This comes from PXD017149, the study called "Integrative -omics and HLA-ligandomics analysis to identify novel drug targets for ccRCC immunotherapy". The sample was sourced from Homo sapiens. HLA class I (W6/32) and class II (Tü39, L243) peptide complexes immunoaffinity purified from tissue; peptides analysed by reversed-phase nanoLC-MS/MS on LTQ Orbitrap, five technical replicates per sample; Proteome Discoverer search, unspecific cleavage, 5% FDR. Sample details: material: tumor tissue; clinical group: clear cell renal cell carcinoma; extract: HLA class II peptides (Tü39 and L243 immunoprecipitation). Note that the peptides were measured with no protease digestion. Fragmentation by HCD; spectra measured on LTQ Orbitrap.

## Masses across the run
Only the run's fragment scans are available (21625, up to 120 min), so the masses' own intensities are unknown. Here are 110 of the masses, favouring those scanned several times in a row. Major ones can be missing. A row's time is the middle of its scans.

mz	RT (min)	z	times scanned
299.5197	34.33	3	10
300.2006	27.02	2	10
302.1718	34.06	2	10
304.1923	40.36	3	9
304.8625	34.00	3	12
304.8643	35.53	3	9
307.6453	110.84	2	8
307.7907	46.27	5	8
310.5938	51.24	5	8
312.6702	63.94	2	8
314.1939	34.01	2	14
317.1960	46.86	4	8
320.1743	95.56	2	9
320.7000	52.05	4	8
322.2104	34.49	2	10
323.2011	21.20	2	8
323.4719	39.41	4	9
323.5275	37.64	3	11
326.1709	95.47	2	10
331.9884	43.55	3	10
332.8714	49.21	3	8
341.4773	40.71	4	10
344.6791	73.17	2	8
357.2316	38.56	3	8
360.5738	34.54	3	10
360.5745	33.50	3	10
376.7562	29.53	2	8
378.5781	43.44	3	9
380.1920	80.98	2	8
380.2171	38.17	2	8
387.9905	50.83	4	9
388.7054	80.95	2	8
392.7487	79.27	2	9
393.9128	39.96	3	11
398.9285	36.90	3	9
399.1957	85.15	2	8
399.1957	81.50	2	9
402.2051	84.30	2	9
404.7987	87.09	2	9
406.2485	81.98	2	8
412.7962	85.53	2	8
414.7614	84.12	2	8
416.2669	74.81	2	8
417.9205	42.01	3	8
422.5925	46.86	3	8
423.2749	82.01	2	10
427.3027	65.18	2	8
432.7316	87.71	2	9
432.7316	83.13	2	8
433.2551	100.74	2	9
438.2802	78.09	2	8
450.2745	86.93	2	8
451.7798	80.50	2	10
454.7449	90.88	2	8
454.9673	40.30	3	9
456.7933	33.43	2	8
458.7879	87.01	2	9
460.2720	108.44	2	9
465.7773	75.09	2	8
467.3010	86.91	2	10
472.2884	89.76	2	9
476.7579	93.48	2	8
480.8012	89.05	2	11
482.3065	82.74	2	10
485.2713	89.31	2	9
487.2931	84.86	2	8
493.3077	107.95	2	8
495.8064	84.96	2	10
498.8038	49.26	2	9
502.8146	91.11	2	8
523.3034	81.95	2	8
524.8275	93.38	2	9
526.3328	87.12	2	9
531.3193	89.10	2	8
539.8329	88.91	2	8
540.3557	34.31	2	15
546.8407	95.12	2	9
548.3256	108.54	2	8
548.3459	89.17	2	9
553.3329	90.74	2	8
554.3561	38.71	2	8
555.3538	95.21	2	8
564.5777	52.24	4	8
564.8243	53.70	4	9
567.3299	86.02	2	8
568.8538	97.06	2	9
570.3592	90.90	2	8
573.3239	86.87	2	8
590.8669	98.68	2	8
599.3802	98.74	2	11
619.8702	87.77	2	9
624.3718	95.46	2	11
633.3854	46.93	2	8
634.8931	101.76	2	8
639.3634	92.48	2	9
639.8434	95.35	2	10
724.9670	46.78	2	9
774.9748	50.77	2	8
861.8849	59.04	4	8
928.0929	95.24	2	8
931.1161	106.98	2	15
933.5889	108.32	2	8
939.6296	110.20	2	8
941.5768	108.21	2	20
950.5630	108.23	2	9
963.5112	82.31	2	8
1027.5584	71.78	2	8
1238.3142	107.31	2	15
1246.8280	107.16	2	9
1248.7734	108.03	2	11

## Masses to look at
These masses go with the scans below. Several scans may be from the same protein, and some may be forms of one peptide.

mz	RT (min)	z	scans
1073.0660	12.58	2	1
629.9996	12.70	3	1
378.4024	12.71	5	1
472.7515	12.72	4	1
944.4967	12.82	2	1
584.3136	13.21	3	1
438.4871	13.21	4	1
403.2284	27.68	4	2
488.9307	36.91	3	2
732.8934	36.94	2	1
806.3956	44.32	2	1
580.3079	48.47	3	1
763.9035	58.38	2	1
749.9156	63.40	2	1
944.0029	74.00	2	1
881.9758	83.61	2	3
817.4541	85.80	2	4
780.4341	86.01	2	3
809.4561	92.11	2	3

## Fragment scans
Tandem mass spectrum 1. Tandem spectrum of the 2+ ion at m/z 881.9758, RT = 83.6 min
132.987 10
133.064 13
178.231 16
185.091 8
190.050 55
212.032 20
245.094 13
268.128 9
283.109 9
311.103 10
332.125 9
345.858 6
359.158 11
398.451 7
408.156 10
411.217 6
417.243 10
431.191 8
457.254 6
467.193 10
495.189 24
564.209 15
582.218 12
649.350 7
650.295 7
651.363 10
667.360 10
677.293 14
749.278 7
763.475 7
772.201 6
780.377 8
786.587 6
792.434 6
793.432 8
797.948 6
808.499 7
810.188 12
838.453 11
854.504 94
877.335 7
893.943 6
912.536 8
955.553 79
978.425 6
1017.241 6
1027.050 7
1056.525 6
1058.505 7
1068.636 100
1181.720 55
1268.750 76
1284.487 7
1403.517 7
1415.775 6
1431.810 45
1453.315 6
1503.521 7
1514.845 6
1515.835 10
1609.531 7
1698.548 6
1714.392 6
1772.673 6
Annotated peaks: y9 (1068.636); y7 (854.504); y8 (955.553); y11 (1268.750); y10 (1181.720); y12 (1431.810); b4 (495.189); b5-H2O (564.209); b6-H2O (677.293); internal PM[Oxidation] (245.094); b5 (582.218); y14++ (838.453); internal M[Oxidation]Y (311.103); a4 (467.193); internal PM[Oxidation]Y (408.156); y13-CH4SO isotope (1515.835); y3 (417.243); b3-CH4SO (268.128); b3 (332.125); internal M[Oxidation]Y-CO (283.109); b2 (185.091); b4-CH4SO (431.191); y13-CH4SO (1514.845); b10-CH4SO (1056.525)
Possible peptides:
- SPM[Oxidation]YSIITPNILRLE	0.99
From: Complement C3 (C3, P01024)

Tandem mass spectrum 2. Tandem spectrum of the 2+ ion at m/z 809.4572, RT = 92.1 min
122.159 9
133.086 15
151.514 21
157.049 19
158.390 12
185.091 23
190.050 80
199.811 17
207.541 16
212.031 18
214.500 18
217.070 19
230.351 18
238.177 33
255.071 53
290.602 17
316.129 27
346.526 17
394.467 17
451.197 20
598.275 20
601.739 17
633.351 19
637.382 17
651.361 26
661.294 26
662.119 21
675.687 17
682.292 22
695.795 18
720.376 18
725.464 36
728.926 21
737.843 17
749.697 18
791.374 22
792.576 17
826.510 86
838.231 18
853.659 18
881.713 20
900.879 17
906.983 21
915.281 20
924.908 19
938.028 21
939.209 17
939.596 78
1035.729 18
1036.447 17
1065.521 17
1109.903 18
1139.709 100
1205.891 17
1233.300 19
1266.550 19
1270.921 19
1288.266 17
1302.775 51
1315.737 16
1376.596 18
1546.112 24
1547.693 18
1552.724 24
Annotated peaks: y10 (1139.709); y7 (826.510); y8 (939.596); y11 (1302.775); y6 (725.464); b3 (316.129); b6-H2O (661.294); b2 (185.091)
Possible peptides:
- SPMYSIITPNILRL	0.90
From: Complement C3 (C3, P01024)

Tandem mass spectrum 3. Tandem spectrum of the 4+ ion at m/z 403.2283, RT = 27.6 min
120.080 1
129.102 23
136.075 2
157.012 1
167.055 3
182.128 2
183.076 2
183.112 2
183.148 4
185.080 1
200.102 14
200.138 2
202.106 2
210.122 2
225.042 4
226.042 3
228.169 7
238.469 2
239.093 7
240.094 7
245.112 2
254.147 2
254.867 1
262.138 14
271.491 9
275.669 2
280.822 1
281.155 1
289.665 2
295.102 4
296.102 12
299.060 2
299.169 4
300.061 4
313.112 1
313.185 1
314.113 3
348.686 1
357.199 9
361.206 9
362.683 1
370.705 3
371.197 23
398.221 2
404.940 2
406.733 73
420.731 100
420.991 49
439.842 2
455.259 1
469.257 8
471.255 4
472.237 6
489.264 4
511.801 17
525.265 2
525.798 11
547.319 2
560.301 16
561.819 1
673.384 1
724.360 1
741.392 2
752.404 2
Annotated peaks: b7++ (420.731); b6++ (371.197); y5 (560.301); y2 (262.138); internal AQ (200.102); b9++ (525.798); y3 (361.206); b8++ (469.257); internal VK (228.169); y4-NH3 (472.237); internal AQV (299.169); y4 (489.264); y4-H2O (471.255); b5++ (289.665); imm Y (136.075); b4++ (254.147); y2-NH3 (245.112); b6 (741.392); y6 (673.384); b5-NH3++ (281.155); b7+++ (280.822); b6-NH3++ (362.683); internal IAQ (313.185); b6-NH3 (724.360)
Possible peptides:
- RHGRAYVPIAQVKD	0.99
From: Transmembrane glycoprotein NMB (GPNMB, Q14956)

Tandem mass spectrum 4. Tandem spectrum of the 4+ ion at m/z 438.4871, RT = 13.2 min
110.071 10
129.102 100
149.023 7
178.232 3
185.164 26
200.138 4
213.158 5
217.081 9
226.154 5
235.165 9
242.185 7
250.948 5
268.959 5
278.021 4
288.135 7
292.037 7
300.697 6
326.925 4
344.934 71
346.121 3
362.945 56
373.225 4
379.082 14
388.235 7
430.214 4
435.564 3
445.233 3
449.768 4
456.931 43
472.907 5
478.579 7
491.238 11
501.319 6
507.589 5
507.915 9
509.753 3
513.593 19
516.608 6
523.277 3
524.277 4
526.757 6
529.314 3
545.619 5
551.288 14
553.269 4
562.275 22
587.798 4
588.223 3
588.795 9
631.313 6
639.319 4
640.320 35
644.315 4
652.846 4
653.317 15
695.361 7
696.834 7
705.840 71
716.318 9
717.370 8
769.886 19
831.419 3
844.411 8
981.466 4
Annotated peaks: y13++ (705.840); y12++ (640.320); a2 (185.164); y10++ (562.275); y14++ (769.886); y14+++ (513.593); y15+++ (551.288); y8++ (491.238); imm H (110.071); y6 (716.318); y2-H2O (217.081); y7 (844.411); internal MGV (288.135); y13-H2O++ (696.834); y12-H2O++ (631.313); a5 (501.319); y9++ (526.757); b2 (213.158); internal IKM (373.225); y8 (981.466); y10-H2O++ (553.269); y3-H2O (346.121); y5 (588.223); b5 (529.314)
Possible peptides:
- VIKMGVAAHKKSHEES	0.99
From: Protein S100-A8 (S100A8, P05109)

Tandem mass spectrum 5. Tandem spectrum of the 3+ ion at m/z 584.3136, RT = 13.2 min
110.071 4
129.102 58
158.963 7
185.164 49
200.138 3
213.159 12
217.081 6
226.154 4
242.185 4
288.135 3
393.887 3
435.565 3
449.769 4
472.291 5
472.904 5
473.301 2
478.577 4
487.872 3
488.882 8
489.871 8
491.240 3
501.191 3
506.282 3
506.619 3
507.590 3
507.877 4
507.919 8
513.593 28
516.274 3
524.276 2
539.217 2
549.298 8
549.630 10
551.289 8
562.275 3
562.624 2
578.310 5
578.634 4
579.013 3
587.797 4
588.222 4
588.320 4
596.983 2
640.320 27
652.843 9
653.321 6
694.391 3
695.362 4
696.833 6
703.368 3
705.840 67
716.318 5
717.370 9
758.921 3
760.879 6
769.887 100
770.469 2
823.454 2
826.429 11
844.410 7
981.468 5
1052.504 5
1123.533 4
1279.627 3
Same neutral mass as scan 4, at another charge and at about the same time. Shared peaks include that scan's y8, y8++, y10++, y12++, y13++, y14++, y14+++ and y15+++.
Annotated peaks: y14++ (769.887); y13++ (705.840); a2 (185.164); y14+++ (513.593); y12++ (640.320); b2 (213.159); y15++ (826.429); y15+++ (551.289); y7 (844.410); y2-H2O (217.081); y14-H2O++ (760.879); y13-H2O++ (696.833); y6 (716.318); b4 (472.291); p-H2O+++ (578.310); y9 (1052.504); y8 (981.468); p-NH3+++ (578.634); y5 (588.222); y10 (1123.533); internal IK (242.185); imm H (110.071); y8++ (491.240); y12 (1279.627); y10++ (562.275); y4 (501.191); b14++ (758.921); internal MGV (288.135); b4 isotope (473.301)
Possible peptides:
- VIKMGVAAHKKSHEES	0.99
From: Protein S100-A8 (S100A8, P05109)

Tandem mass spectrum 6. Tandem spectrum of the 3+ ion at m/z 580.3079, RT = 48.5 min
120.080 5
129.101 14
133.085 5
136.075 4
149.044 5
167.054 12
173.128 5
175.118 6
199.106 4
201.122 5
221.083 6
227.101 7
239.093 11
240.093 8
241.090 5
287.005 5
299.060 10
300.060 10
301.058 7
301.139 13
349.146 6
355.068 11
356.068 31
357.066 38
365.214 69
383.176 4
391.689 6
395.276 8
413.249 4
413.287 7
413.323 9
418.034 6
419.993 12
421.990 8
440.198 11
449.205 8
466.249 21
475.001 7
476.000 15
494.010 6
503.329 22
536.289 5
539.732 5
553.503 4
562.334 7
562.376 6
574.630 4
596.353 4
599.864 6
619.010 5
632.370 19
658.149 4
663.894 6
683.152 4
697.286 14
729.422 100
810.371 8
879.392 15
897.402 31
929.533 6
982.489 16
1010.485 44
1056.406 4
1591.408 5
Annotated peaks: y6 (729.422); y6++ (365.214); b9 (1010.485); b8 (897.402); y4 (503.329); y5 (632.370); a9 (982.489); b8-H2O (879.392); b6 (697.286); b8-H2O++ (440.198); b7 (810.371); b8++ (449.205); internal PE (227.101); b6++ (349.146); y10++ (599.864); y8 (929.533); y11++ (663.894); y1 (175.118); internal IS (201.122); internal IS-CO (173.128); p-NH3+++ (574.630); internal PE-CO (199.106)
Possible peptides:
- [Gln->pyro-Glu]-QDGEQRISLPESLKR	0.99
From: Complement C3 (C3, P01024)

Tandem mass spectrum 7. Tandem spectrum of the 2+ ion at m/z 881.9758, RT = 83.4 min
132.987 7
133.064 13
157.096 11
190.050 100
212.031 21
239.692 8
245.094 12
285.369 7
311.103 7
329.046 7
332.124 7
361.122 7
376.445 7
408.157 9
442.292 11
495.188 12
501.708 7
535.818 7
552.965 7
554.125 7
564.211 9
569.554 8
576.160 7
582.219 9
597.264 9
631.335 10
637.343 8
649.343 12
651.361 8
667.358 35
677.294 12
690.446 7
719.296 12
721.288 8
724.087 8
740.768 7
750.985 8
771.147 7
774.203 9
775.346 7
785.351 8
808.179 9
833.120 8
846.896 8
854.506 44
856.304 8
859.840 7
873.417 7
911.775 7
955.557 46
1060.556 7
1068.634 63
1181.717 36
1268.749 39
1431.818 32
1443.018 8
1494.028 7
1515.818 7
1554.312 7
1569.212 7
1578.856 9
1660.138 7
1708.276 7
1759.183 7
The same precursor as scan 1 and at about the same time. The peaks in common include that scan's b4, b5, y7, y8, y9, y10, y11 and y12.
Annotated peaks: y9 (1068.634); y8 (955.557); y7 (854.506); y11 (1268.749); y10 (1181.717); y12 (1431.818); b6-H2O (677.294); b4 (495.188); a2 (157.096); y13 (1578.856); internal PM[Oxidation]Y (408.157); b5 (582.219); b5-H2O (564.211); b3 (332.124)
Possible peptides:
- SPM[Oxidation]YSIITPNILRLE	0.99
From: Complement C3 (C3, P01024)

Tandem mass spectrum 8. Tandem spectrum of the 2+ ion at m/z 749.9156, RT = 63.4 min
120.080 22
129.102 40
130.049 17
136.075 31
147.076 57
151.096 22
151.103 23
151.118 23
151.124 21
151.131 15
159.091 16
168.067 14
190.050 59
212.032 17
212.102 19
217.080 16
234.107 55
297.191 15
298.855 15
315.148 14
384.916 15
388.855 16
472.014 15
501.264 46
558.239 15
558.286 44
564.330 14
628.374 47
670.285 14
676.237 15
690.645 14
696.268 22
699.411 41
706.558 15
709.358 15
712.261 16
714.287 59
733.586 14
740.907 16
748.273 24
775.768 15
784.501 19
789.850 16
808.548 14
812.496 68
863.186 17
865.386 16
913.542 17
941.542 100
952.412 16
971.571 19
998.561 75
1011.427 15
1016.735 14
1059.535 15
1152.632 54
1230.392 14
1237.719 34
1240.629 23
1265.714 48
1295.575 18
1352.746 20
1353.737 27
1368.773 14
Annotated peaks: b9 (941.542); b10 (998.561); b8 (812.496); y1 (147.076); y2 (234.107); b12 (1152.632); b13 (1265.714); b6 (628.374); y5 (501.264); y6 (558.286); b7 (699.411); a13 (1237.719); b14 isotope (1353.737); b14 (1352.746); internal GPG (212.102); a8 (784.501); a9 (913.542); y1-NH3 (130.049); y2-NH3 (217.080); p-H2O++ (740.907)
Possible peptides:
- SRGTLLALEGPGLSQ	0.99
From: Thrombospondin-2 (THBS2, P35442)

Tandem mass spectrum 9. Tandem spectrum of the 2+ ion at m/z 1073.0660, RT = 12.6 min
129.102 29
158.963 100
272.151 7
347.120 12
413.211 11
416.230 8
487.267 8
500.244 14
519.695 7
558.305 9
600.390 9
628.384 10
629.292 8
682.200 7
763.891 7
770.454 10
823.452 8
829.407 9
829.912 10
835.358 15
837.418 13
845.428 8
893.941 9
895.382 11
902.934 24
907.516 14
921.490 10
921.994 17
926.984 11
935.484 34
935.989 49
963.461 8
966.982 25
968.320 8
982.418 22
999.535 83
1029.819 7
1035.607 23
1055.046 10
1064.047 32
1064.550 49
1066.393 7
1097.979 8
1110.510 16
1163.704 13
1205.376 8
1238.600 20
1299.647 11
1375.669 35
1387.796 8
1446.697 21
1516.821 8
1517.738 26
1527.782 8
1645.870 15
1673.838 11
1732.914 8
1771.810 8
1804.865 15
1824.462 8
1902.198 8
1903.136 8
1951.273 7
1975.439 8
Against scan 4, the neutral mass is about 394.20 Da heavier. Moved by the same mass, divided by the ion's charge: scan 4's y5 to 982.418 (y8 here), y6 to 1110.510 (y9 here), y7 to 1238.600 (y10 here), y8 to 1375.669 (y11 here), y12++ to 837.418 (y15++ here).
Annotated peaks: b18++ (999.535); b17++ isotope (935.989); p-NH3++ (1064.550); y11 (1375.669); b17++ (935.484); p-H2O++ (1064.047); y13 (1517.738); y17++ (966.982); y16++ (902.934); b10 (1035.607); y8 (982.418); y12 (1446.697); y10 (1238.600); y9 (1110.510); y16 (1804.865); b15 (1645.870); y4 (500.244); b9 (907.516); b11 (1163.704); y15++ (837.418); y15 (1673.838); y3 (413.211); y7 (895.382); b17-NH3++ (926.984); b8 (770.454); b6 (628.384); a6 (600.390); y16-H2O++ (893.941); b15++ (823.452); b16 (1732.914); b14 (1516.821); b13 (1387.796); y5 (629.292); internal KMGV (416.230)
Possible peptides:
- VIKMGVAAHKKSHEESHKE	0.99
From: Protein S100-A8 (S100A8, P05109)

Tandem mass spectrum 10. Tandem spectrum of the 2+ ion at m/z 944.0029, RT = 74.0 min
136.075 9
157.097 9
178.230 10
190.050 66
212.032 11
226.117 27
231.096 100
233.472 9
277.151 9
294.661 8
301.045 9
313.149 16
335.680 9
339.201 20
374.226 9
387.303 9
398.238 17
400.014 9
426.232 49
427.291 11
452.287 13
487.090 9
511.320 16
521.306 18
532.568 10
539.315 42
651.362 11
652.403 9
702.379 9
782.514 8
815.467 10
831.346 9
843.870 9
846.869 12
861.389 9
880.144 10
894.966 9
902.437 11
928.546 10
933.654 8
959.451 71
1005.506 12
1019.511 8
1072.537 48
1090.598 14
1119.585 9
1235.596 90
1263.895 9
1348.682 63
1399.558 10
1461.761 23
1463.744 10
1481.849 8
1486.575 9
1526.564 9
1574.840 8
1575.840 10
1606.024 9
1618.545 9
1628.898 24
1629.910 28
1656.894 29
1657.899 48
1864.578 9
Annotated peaks: y2 (231.096); y12 (1235.596); y10 (959.451); y13 (1348.682); b4 (426.232); y11 (1072.537); b16 isotope (1657.899); b5 (539.315); b16 (1656.894); a16 isotope (1629.910); internal PQ (226.117); a16 (1628.898); y14 (1461.761); internal PQL (339.201); b5-H2O (521.306); a4 (398.238); b3 (313.149); a5 (511.320); internal PQLL (452.287); y9 (902.437); b7 (815.467); b8 (928.546); y15 isotope (1575.840); imm Y (136.075); b6 (652.403); internal IY (277.151); a2 (157.097); y15 (1574.840)
Possible peptides:
- SPQLLIYLGSNRASGVPD	0.90
From: Immunoglobulin kappa variable 2D-28 (IGKV2D-28, P01615)

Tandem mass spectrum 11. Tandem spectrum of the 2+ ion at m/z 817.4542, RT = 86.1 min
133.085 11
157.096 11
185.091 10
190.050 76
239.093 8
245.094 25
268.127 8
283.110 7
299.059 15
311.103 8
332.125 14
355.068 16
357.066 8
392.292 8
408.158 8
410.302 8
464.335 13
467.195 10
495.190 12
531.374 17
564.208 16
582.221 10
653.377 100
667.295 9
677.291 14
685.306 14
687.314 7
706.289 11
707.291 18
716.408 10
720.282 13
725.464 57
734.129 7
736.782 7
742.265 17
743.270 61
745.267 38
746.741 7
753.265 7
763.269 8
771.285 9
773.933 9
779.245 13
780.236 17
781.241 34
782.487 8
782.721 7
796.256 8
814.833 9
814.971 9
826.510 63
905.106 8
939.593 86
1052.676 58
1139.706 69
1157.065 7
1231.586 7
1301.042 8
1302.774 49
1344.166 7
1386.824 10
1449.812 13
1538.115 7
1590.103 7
Relative to scan 2, this peptide measures about 15.99 Da heavier. The peaks in common include scan 2's b2, y6, y7, y8, y10 and y11. Shifted by that mass: scan 2's b3 to 332.125.
Annotated peaks: y8 (939.593); y10 (1139.706); y7 (826.510); y9 (1052.676); y6 (725.464); y11 (1302.774); internal PM[Oxidation] (245.094); b5-H2O (564.208); b6-H2O (677.291); b3 (332.125); y12 (1449.812); b4 (495.190); a2 (157.096); b5 (582.221); b2 (185.091); a4 (467.195); y12-H2O++ (716.408); y13++ (773.933); internal PM[Oxidation]Y (408.158); b3-CH4SO (268.127); internal M[Oxidation]Y (311.103); internal M[Oxidation]Y-CO (283.110)
Possible peptides:
- SPM[Oxidation]YSIITPNILRL	0.99
From: Complement C3 (C3, P01024)

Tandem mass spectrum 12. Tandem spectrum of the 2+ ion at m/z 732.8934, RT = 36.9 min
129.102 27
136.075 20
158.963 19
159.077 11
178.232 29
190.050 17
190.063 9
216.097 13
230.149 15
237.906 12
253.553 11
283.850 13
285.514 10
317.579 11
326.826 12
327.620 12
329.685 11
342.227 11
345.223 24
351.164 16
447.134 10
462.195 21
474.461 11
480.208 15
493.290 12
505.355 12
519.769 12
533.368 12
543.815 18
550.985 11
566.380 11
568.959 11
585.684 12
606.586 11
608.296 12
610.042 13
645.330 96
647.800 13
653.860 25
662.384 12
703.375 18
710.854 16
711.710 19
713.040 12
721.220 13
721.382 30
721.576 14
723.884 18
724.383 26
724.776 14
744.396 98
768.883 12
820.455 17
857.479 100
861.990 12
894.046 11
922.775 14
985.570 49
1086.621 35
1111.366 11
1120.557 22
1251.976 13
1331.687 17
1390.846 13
Annotated peaks: y8 (857.479); y7 (744.396); y6 (645.330); y9 (985.570); y10 (1086.621); b7 (721.382); p-NH3++ (724.383); y12++ (653.860); y3 (345.223); b11 (1120.557); b5-H2O (462.195); imm Y (136.075); p-H2O++ (723.884); b7-H2O (703.375); y10++ (543.815); b8 (820.455); internal TK (230.149); b5 (480.208); b3 (216.097); b6 (608.296); y9++ (493.290); b2 (159.077)
Possible peptides:
- SAGYTKLVGQDVAR	0.99
From: Lipoprotein lipase (LPL, P06858)

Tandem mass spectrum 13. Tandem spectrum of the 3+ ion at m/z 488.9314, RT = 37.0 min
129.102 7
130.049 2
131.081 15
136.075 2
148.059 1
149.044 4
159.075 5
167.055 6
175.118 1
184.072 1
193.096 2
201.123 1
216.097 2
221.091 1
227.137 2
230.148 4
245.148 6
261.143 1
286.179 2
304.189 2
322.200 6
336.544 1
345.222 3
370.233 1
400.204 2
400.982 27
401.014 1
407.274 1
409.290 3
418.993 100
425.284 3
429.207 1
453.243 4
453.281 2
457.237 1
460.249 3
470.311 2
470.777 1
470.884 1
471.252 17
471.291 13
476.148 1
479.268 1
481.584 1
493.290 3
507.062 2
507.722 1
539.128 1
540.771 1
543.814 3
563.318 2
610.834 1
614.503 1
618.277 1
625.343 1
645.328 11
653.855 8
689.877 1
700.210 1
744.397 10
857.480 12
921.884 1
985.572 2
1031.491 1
The same neutral mass as scan 12, in a different charge state and at about the same time. The peaks in common include scan 12's y3, y6, y7, y8, y9, y9++, y10++ and y12++.
Annotated peaks: a2 (131.081); y8 (857.480); y6 (645.328); y7 (744.397); y12++ (653.855); b2 (159.075); y3 (345.222); y9++ (493.290); y10++ (543.814); y4 (460.249); y9 (985.572); b3 (216.097); imm Y (136.075); y1 (175.118); y11++ (625.343)
Possible peptides:
- SAGYTKLVGQDVAR	0.99
From: Lipoprotein lipase (LPL, P06858)

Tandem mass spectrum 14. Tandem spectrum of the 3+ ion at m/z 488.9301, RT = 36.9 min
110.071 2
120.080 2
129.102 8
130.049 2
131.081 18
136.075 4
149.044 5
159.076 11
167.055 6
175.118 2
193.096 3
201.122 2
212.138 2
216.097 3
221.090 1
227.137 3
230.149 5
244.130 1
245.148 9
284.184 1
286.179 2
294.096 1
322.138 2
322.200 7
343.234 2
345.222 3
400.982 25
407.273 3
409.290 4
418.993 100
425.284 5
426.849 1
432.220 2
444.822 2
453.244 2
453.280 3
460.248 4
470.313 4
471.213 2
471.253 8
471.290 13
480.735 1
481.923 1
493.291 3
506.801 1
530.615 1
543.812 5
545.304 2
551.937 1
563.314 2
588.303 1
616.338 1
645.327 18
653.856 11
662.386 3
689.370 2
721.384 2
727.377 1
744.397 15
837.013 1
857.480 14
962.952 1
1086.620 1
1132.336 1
Same neutral mass as scan 12, in a different charge state and at about the same time. Recurring here: scan 12's y3, y6, y7, y8, y9++, y10, y10++ and y12++.
Annotated peaks: a2 (131.081); y6 (645.327); y7 (744.397); y8 (857.480); y12++ (653.856); b2 (159.076); y10++ (543.812); imm Y (136.075); y4 (460.248); y9++ (493.291); y3 (345.222); b3 (216.097); b7 (721.384); internal GYT (322.138); y13++ (689.370); y1 (175.118); internal TKL (343.234); y11-H2O++ (616.338); y5 (588.303); y10 (1086.620)
Possible peptides:
- SAGYTKLVGQDVAR	0.99
From: Lipoprotein lipase (LPL, P06858)

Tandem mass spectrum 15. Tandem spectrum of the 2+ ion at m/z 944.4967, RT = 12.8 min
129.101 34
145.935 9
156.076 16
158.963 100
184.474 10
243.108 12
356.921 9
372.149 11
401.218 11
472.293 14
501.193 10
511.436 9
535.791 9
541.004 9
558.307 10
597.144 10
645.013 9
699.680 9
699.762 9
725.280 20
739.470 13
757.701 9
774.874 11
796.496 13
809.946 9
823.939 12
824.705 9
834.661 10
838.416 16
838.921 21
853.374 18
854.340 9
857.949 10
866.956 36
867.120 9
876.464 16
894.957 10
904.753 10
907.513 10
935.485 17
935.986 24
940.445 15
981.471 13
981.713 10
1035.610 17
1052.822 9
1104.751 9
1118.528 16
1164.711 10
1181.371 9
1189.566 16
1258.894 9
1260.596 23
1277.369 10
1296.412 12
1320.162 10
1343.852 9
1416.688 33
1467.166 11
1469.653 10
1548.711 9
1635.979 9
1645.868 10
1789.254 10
Compared with scan 4, the neutral mass is about 137.06 Da heavier. Moved by the same mass, divided by the ion's charge: that scan's y5 to 725.280 (y6 here), y6 to 853.374 (y7 here), y7 to 981.471 (y8 here), y8 to 1118.528 (y9 here), y14++ to 838.416 (y15++ here).
Annotated peaks: b16++ (866.956); y13 (1416.688); p-NH3++ (935.986); y11 (1260.596); y15++ isotope (838.921); y6 (725.280); y7 (853.374); b10 (1035.610); p-H2O++ (935.485); y9 (1118.528); y15++ (838.416); y10 (1189.566); y1 (156.076); b4 (472.293); y8 (981.471); y2 (243.108); y3 (372.149); b15 (1645.868); y16++ (894.957); b9 (907.513); b16-H2O++ (857.949); y4 (501.193)
Possible peptides:
- VIKMGVAAHKKSHEESH	0.99
From: Protein S100-A8 (S100A8, P05109)

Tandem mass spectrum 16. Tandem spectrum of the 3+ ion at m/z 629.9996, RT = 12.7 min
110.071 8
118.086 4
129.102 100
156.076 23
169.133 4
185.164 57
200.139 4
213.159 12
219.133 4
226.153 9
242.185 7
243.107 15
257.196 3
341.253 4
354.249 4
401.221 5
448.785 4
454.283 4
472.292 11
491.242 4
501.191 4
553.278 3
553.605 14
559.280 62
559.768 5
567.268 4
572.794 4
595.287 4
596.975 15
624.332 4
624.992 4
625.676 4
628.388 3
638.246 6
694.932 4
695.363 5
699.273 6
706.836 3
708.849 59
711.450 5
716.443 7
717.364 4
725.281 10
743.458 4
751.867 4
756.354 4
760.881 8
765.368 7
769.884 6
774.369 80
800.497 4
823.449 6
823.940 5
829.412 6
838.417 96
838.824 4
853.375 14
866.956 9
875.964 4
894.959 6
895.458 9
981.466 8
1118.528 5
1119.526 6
The same neutral mass as scan 15, in a different charge state and at about the same time. Recurring here: scan 15's y2, y4, y6, y7, y8, y9, y15++ and y16++.
Annotated peaks: y15++ (838.417); y14++ (774.369); y15+++ (559.280); y13++ (708.849); a2 (185.164); y1 (156.076); y2 (243.107); y16+++ (596.975); y7 (853.375); b2 (213.159); b4 (472.292); y6 (725.281); b16++ (866.956); y16++ isotope (895.458); imm H (110.071); y8 (981.466); internal IK (242.185); y14-H2O++ (765.368); y16++ (894.959); y9 isotope (1119.526); y5 (638.246); y15-H2O++ (829.412); b15++ (823.449); b15++ isotope (823.940); y9 (1118.528); y9++ (559.768); y10++ (595.287); b3 (341.253); y4 (501.191); y8++ (491.242); b4-H2O (454.283); internal KK (257.196); b6 (628.388)
Possible peptides:
- VIKMGVAAHKKSHEESH	0.99
From: Protein S100-A8 (S100A8, P05109)

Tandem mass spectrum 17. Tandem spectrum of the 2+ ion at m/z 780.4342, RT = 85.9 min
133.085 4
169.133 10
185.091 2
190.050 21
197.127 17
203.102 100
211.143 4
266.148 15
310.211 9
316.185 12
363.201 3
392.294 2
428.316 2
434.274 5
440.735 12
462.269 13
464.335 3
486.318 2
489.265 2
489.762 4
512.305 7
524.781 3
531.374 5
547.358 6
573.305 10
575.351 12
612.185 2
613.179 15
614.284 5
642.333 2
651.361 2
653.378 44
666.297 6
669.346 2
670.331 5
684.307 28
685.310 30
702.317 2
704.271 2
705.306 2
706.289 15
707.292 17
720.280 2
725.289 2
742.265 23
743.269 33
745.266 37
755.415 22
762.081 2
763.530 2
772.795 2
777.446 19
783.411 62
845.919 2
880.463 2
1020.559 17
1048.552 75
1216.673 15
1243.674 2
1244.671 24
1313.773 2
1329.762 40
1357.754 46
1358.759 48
Annotated peaks: y2 (203.102); b10 (1048.552); b7 (783.411); b13 isotope (1358.759); b13 (1357.754); a13 (1329.762); b12 (1244.671); a7 (755.415); y8 (777.446); internal PV (197.127); a10 (1020.559); internal PPA (266.148); a12 (1216.673); internal PPAPV (462.269); internal PPAPVL (575.351); y3 (316.185); b8++ (440.735); internal PV-CO (169.133); b11++ (573.305); internal PVL (310.211); y5 (512.305); b6 (670.331); internal IP (211.143); b10++ (524.781); internal PPAP (363.201); b8 (880.463); y2-H2O (185.091); a6 (642.333); b9++ (489.265)
Possible peptides:
- [Gln->pyro-Glu]-QSPRAFIPPAPVLPS	0.99
From: Spondin-2 (SPON2, Q9BUD6)

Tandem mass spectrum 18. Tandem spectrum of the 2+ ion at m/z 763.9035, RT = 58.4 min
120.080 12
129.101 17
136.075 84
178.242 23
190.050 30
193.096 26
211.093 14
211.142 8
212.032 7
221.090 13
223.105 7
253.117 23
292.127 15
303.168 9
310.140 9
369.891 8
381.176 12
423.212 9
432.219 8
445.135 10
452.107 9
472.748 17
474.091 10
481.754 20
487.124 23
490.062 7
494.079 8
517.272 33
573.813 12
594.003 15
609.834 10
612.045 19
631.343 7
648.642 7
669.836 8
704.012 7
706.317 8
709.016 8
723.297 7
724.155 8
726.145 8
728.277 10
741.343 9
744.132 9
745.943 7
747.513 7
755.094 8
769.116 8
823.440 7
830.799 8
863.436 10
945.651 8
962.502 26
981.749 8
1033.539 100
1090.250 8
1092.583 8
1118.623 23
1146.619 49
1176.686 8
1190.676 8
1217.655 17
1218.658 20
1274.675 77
Annotated peaks: b9 (1033.539); imm Y (136.075); b12 (1274.675); b10 (1146.619); b9++ (517.272); internal GY-CO (193.096); b8 (962.502); a10 (1118.623); y2 (253.117); b11 isotope (1218.658); b8++ (481.754); b11 (1217.655); b8-H2O++ (472.748); y3-H2O (292.127); internal GY (221.090); b10++ (573.813); y4 (381.176); b7 (863.436); b7-H2O++ (423.212); y3 (310.140); b7++ (432.219)
Possible peptides:
- NLQRSYTVAIAGYA	0.90
From: Complement C3 (C3, P01024)

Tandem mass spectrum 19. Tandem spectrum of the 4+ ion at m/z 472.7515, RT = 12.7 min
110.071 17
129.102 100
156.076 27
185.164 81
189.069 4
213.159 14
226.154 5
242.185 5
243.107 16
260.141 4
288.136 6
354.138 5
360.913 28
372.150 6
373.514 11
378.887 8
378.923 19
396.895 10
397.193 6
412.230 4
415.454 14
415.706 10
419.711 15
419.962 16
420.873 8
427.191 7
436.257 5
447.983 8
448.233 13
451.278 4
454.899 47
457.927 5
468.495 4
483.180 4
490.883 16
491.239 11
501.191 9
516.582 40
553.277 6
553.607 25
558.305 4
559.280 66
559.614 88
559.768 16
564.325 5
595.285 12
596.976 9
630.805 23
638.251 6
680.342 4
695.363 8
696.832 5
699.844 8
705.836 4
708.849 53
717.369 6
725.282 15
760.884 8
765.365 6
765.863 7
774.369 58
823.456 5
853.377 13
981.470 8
Same neutral mass as scan 16, in a different charge state and at about the same time. Recurring here: scan 16's y8, y8++, y9++, y10++, y13++, y14++, y15+++ and y16+++.
Annotated peaks: y15+++ isotope (559.614); a2 (185.164); y15+++ (559.280); y14++ (774.369); y13++ (708.849); y14+++ (516.582); y1 (156.076); y11++ (630.805); imm H (110.071); y2 (243.107); y15++++ isotope (419.962); y9++ (559.768); y15++++ (419.711); y6 (725.282); b2 (213.159); y16++++ isotope (448.233); y7 (853.377); y10++ (595.285); y8++ (491.239); y9+++ (373.514); y4 (501.191); y16+++ (596.976); y11+++ (420.873); y16++++ (447.983); y13-H2O++ (699.844); y8 (981.470); y7++ (427.191); y14-NH3++ (765.863); internal MGV (288.136); y10+++ (397.193); y3 (372.150); y14-H2O++ (765.365); y5 (638.251); internal IK (242.185); y3-H2O (354.138); p-NH3++++ (468.495); y4-H2O (483.180); y12++ (680.342); internal MG (189.069); internal KM (260.141)
Possible peptides:
- VIKMGVAAHKKSHEESH	0.99
From: Protein S100-A8 (S100A8, P05109)

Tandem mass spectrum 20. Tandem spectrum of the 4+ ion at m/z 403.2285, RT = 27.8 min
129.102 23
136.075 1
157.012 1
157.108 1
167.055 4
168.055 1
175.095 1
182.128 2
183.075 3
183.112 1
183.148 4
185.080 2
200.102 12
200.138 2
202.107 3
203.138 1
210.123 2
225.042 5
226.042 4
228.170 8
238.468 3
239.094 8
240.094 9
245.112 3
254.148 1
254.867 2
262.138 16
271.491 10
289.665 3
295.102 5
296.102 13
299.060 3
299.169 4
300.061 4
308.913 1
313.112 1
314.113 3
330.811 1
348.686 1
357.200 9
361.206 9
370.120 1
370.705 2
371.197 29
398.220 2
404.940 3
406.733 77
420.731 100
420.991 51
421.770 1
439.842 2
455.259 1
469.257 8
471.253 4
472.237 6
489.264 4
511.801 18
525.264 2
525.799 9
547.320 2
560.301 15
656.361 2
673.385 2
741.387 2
Same precursor as scan 3 and at about the same time. Recurring here: that scan's b7++, b8++, b9++, y2, y3, y4, y5 and y6.
Annotated peaks: b7++ (420.731); b6++ (371.197); y2 (262.138); y5 (560.301); internal AQ (200.102); y3 (361.206); b9++ (525.799); b8++ (469.257); internal VK (228.170); y4-NH3 (472.237); internal AQV (299.169); y4-H2O (471.253); y4 (489.264); b5++ (289.665); y2-NH3 (245.112); y6 (673.385); b6 (741.387); y6-NH3 (656.361); b4++ (254.148); imm Y (136.075)
Possible peptides:
- RHGRAYVPIAQVKD	0.99
From: Transmembrane glycoprotein NMB (GPNMB, Q14956)

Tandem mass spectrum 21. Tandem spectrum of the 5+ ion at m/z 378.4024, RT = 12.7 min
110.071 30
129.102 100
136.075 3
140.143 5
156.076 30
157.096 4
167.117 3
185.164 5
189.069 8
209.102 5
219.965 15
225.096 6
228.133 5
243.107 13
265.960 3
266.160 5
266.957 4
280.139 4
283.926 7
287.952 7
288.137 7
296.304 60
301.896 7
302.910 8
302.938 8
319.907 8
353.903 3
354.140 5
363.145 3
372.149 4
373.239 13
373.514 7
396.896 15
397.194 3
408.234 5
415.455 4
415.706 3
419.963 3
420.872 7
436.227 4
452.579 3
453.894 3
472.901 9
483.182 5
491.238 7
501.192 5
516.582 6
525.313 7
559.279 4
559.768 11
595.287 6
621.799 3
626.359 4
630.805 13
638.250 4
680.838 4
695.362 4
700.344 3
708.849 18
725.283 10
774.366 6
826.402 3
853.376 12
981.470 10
Same neutral mass as scan 19, at another charge and at about the same time. Shared peaks include scan 19's y10++, y10+++, y11++, y11+++, y13++, y14++, y14+++ and y15+++.
Annotated peaks: internal GV-CO (129.102); y1 (156.076); imm H (110.071); y13++ (708.849); y2 (243.107); y11++ (630.805); y7 (853.376); y9++ (559.768); y8 (981.470); y6 (725.283); y13+++ (472.901); internal MG (189.069); y9+++ (373.514); y8++ (491.238); y11+++ (420.872); internal MGV (288.137); y2-H2O (225.096); y10++ (595.287); y14++ (774.366); y14+++ (516.582); internal HK (266.160); y4 (501.192); a2 (185.164); internal AH (209.102); internal AAHK (408.234); y3-H2O (354.140); internal GVA (228.133); y4-H2O (483.182); y3 (372.149); y5 (638.250); y15+++ (559.279); internal AAH (280.139); internal GV (157.096); y12+++ (453.894); y10+++ (397.194); y6++ (363.145); y11-H2O++ (621.799)
Possible peptides:
- VIKMGVAAHKKSHEESH	0.99
From: Protein S100-A8 (S100A8, P05109)

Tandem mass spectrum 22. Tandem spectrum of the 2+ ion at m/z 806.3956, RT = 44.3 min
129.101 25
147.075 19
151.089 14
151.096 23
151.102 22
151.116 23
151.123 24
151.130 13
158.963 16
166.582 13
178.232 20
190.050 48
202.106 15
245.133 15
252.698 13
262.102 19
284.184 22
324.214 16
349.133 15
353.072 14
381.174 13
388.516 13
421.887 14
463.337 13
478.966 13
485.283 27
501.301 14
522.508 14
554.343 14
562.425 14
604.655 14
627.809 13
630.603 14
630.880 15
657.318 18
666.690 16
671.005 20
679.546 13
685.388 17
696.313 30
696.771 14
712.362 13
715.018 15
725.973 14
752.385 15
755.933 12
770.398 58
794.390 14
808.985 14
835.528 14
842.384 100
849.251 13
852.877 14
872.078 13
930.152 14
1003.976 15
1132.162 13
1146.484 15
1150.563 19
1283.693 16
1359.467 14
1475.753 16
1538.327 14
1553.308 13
Annotated peaks: y8 (842.384); b7 (770.398); a2 (129.101); y2 (262.102); b11 (1150.563); y1 (147.075); b6 (657.318); y3 (349.133); b7-H2O (752.385); internal PPAD (381.174)
Possible peptides:
- GVQKEDIPPADLSDQ	0.90
From: Complement C3 (C3, P01024)

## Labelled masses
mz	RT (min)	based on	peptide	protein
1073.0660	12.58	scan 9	VIKMGVAAHKKSHEESHKE	S100A8
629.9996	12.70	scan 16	VIKMGVAAHKKSHEESH	S100A8
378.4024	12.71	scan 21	VIKMGVAAHKKSHEESH	S100A8
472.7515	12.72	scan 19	VIKMGVAAHKKSHEESH	S100A8
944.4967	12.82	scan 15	VIKMGVAAHKKSHEESH	S100A8
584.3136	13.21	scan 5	VIKMGVAAHKKSHEES	S100A8
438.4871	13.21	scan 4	VIKMGVAAHKKSHEES	S100A8
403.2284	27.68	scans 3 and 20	RHGRAYVPIAQVKD	GPNMB
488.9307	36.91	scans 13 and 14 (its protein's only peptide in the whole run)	SAGYTKLVGQDVAR	LPL (rests on one peptide)
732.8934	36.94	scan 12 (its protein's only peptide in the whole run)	SAGYTKLVGQDVAR	LPL (rests on one peptide)
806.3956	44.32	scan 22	GVQKEDIPPADLSDQ	C3
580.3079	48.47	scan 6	[Gln->pyro-Glu]-QDGEQRISLPESLKR	C3
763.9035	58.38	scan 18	NLQRSYTVAIAGYA	C3
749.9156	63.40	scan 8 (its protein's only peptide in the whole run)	SRGTLLALEGPGLSQ	THBS2 (rests on one peptide)
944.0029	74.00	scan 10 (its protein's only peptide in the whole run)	SPQLLIYLGSNRASGVPD	IGKV2D-28 (rests on one peptide)
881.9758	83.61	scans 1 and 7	SPM[Oxidation]YSIITPNILRLE	C3
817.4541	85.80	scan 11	SPM[Oxidation]YSIITPNILRL	C3
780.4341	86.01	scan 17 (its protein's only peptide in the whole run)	[Gln->pyro-Glu]-QSPRAFIPPAPVLPS	SPON2 (rests on one peptide)
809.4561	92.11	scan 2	SPMYSIITPNILRL	C3

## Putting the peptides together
- Scans 1, 2, 6, 7, 11, 18 and 22: 5 peptides of Complement C3 (C3, P01024). These scans cover residues 23-37, 276-290, 956-970 and 1182-1195 of its 1663 residues.
- Scans 4, 5, 9, 15, 16, 19 and 21: 3 peptides of Protein S100-A8 (S100A8, P05109). These scans cover residues 75-93 of its 93 residues.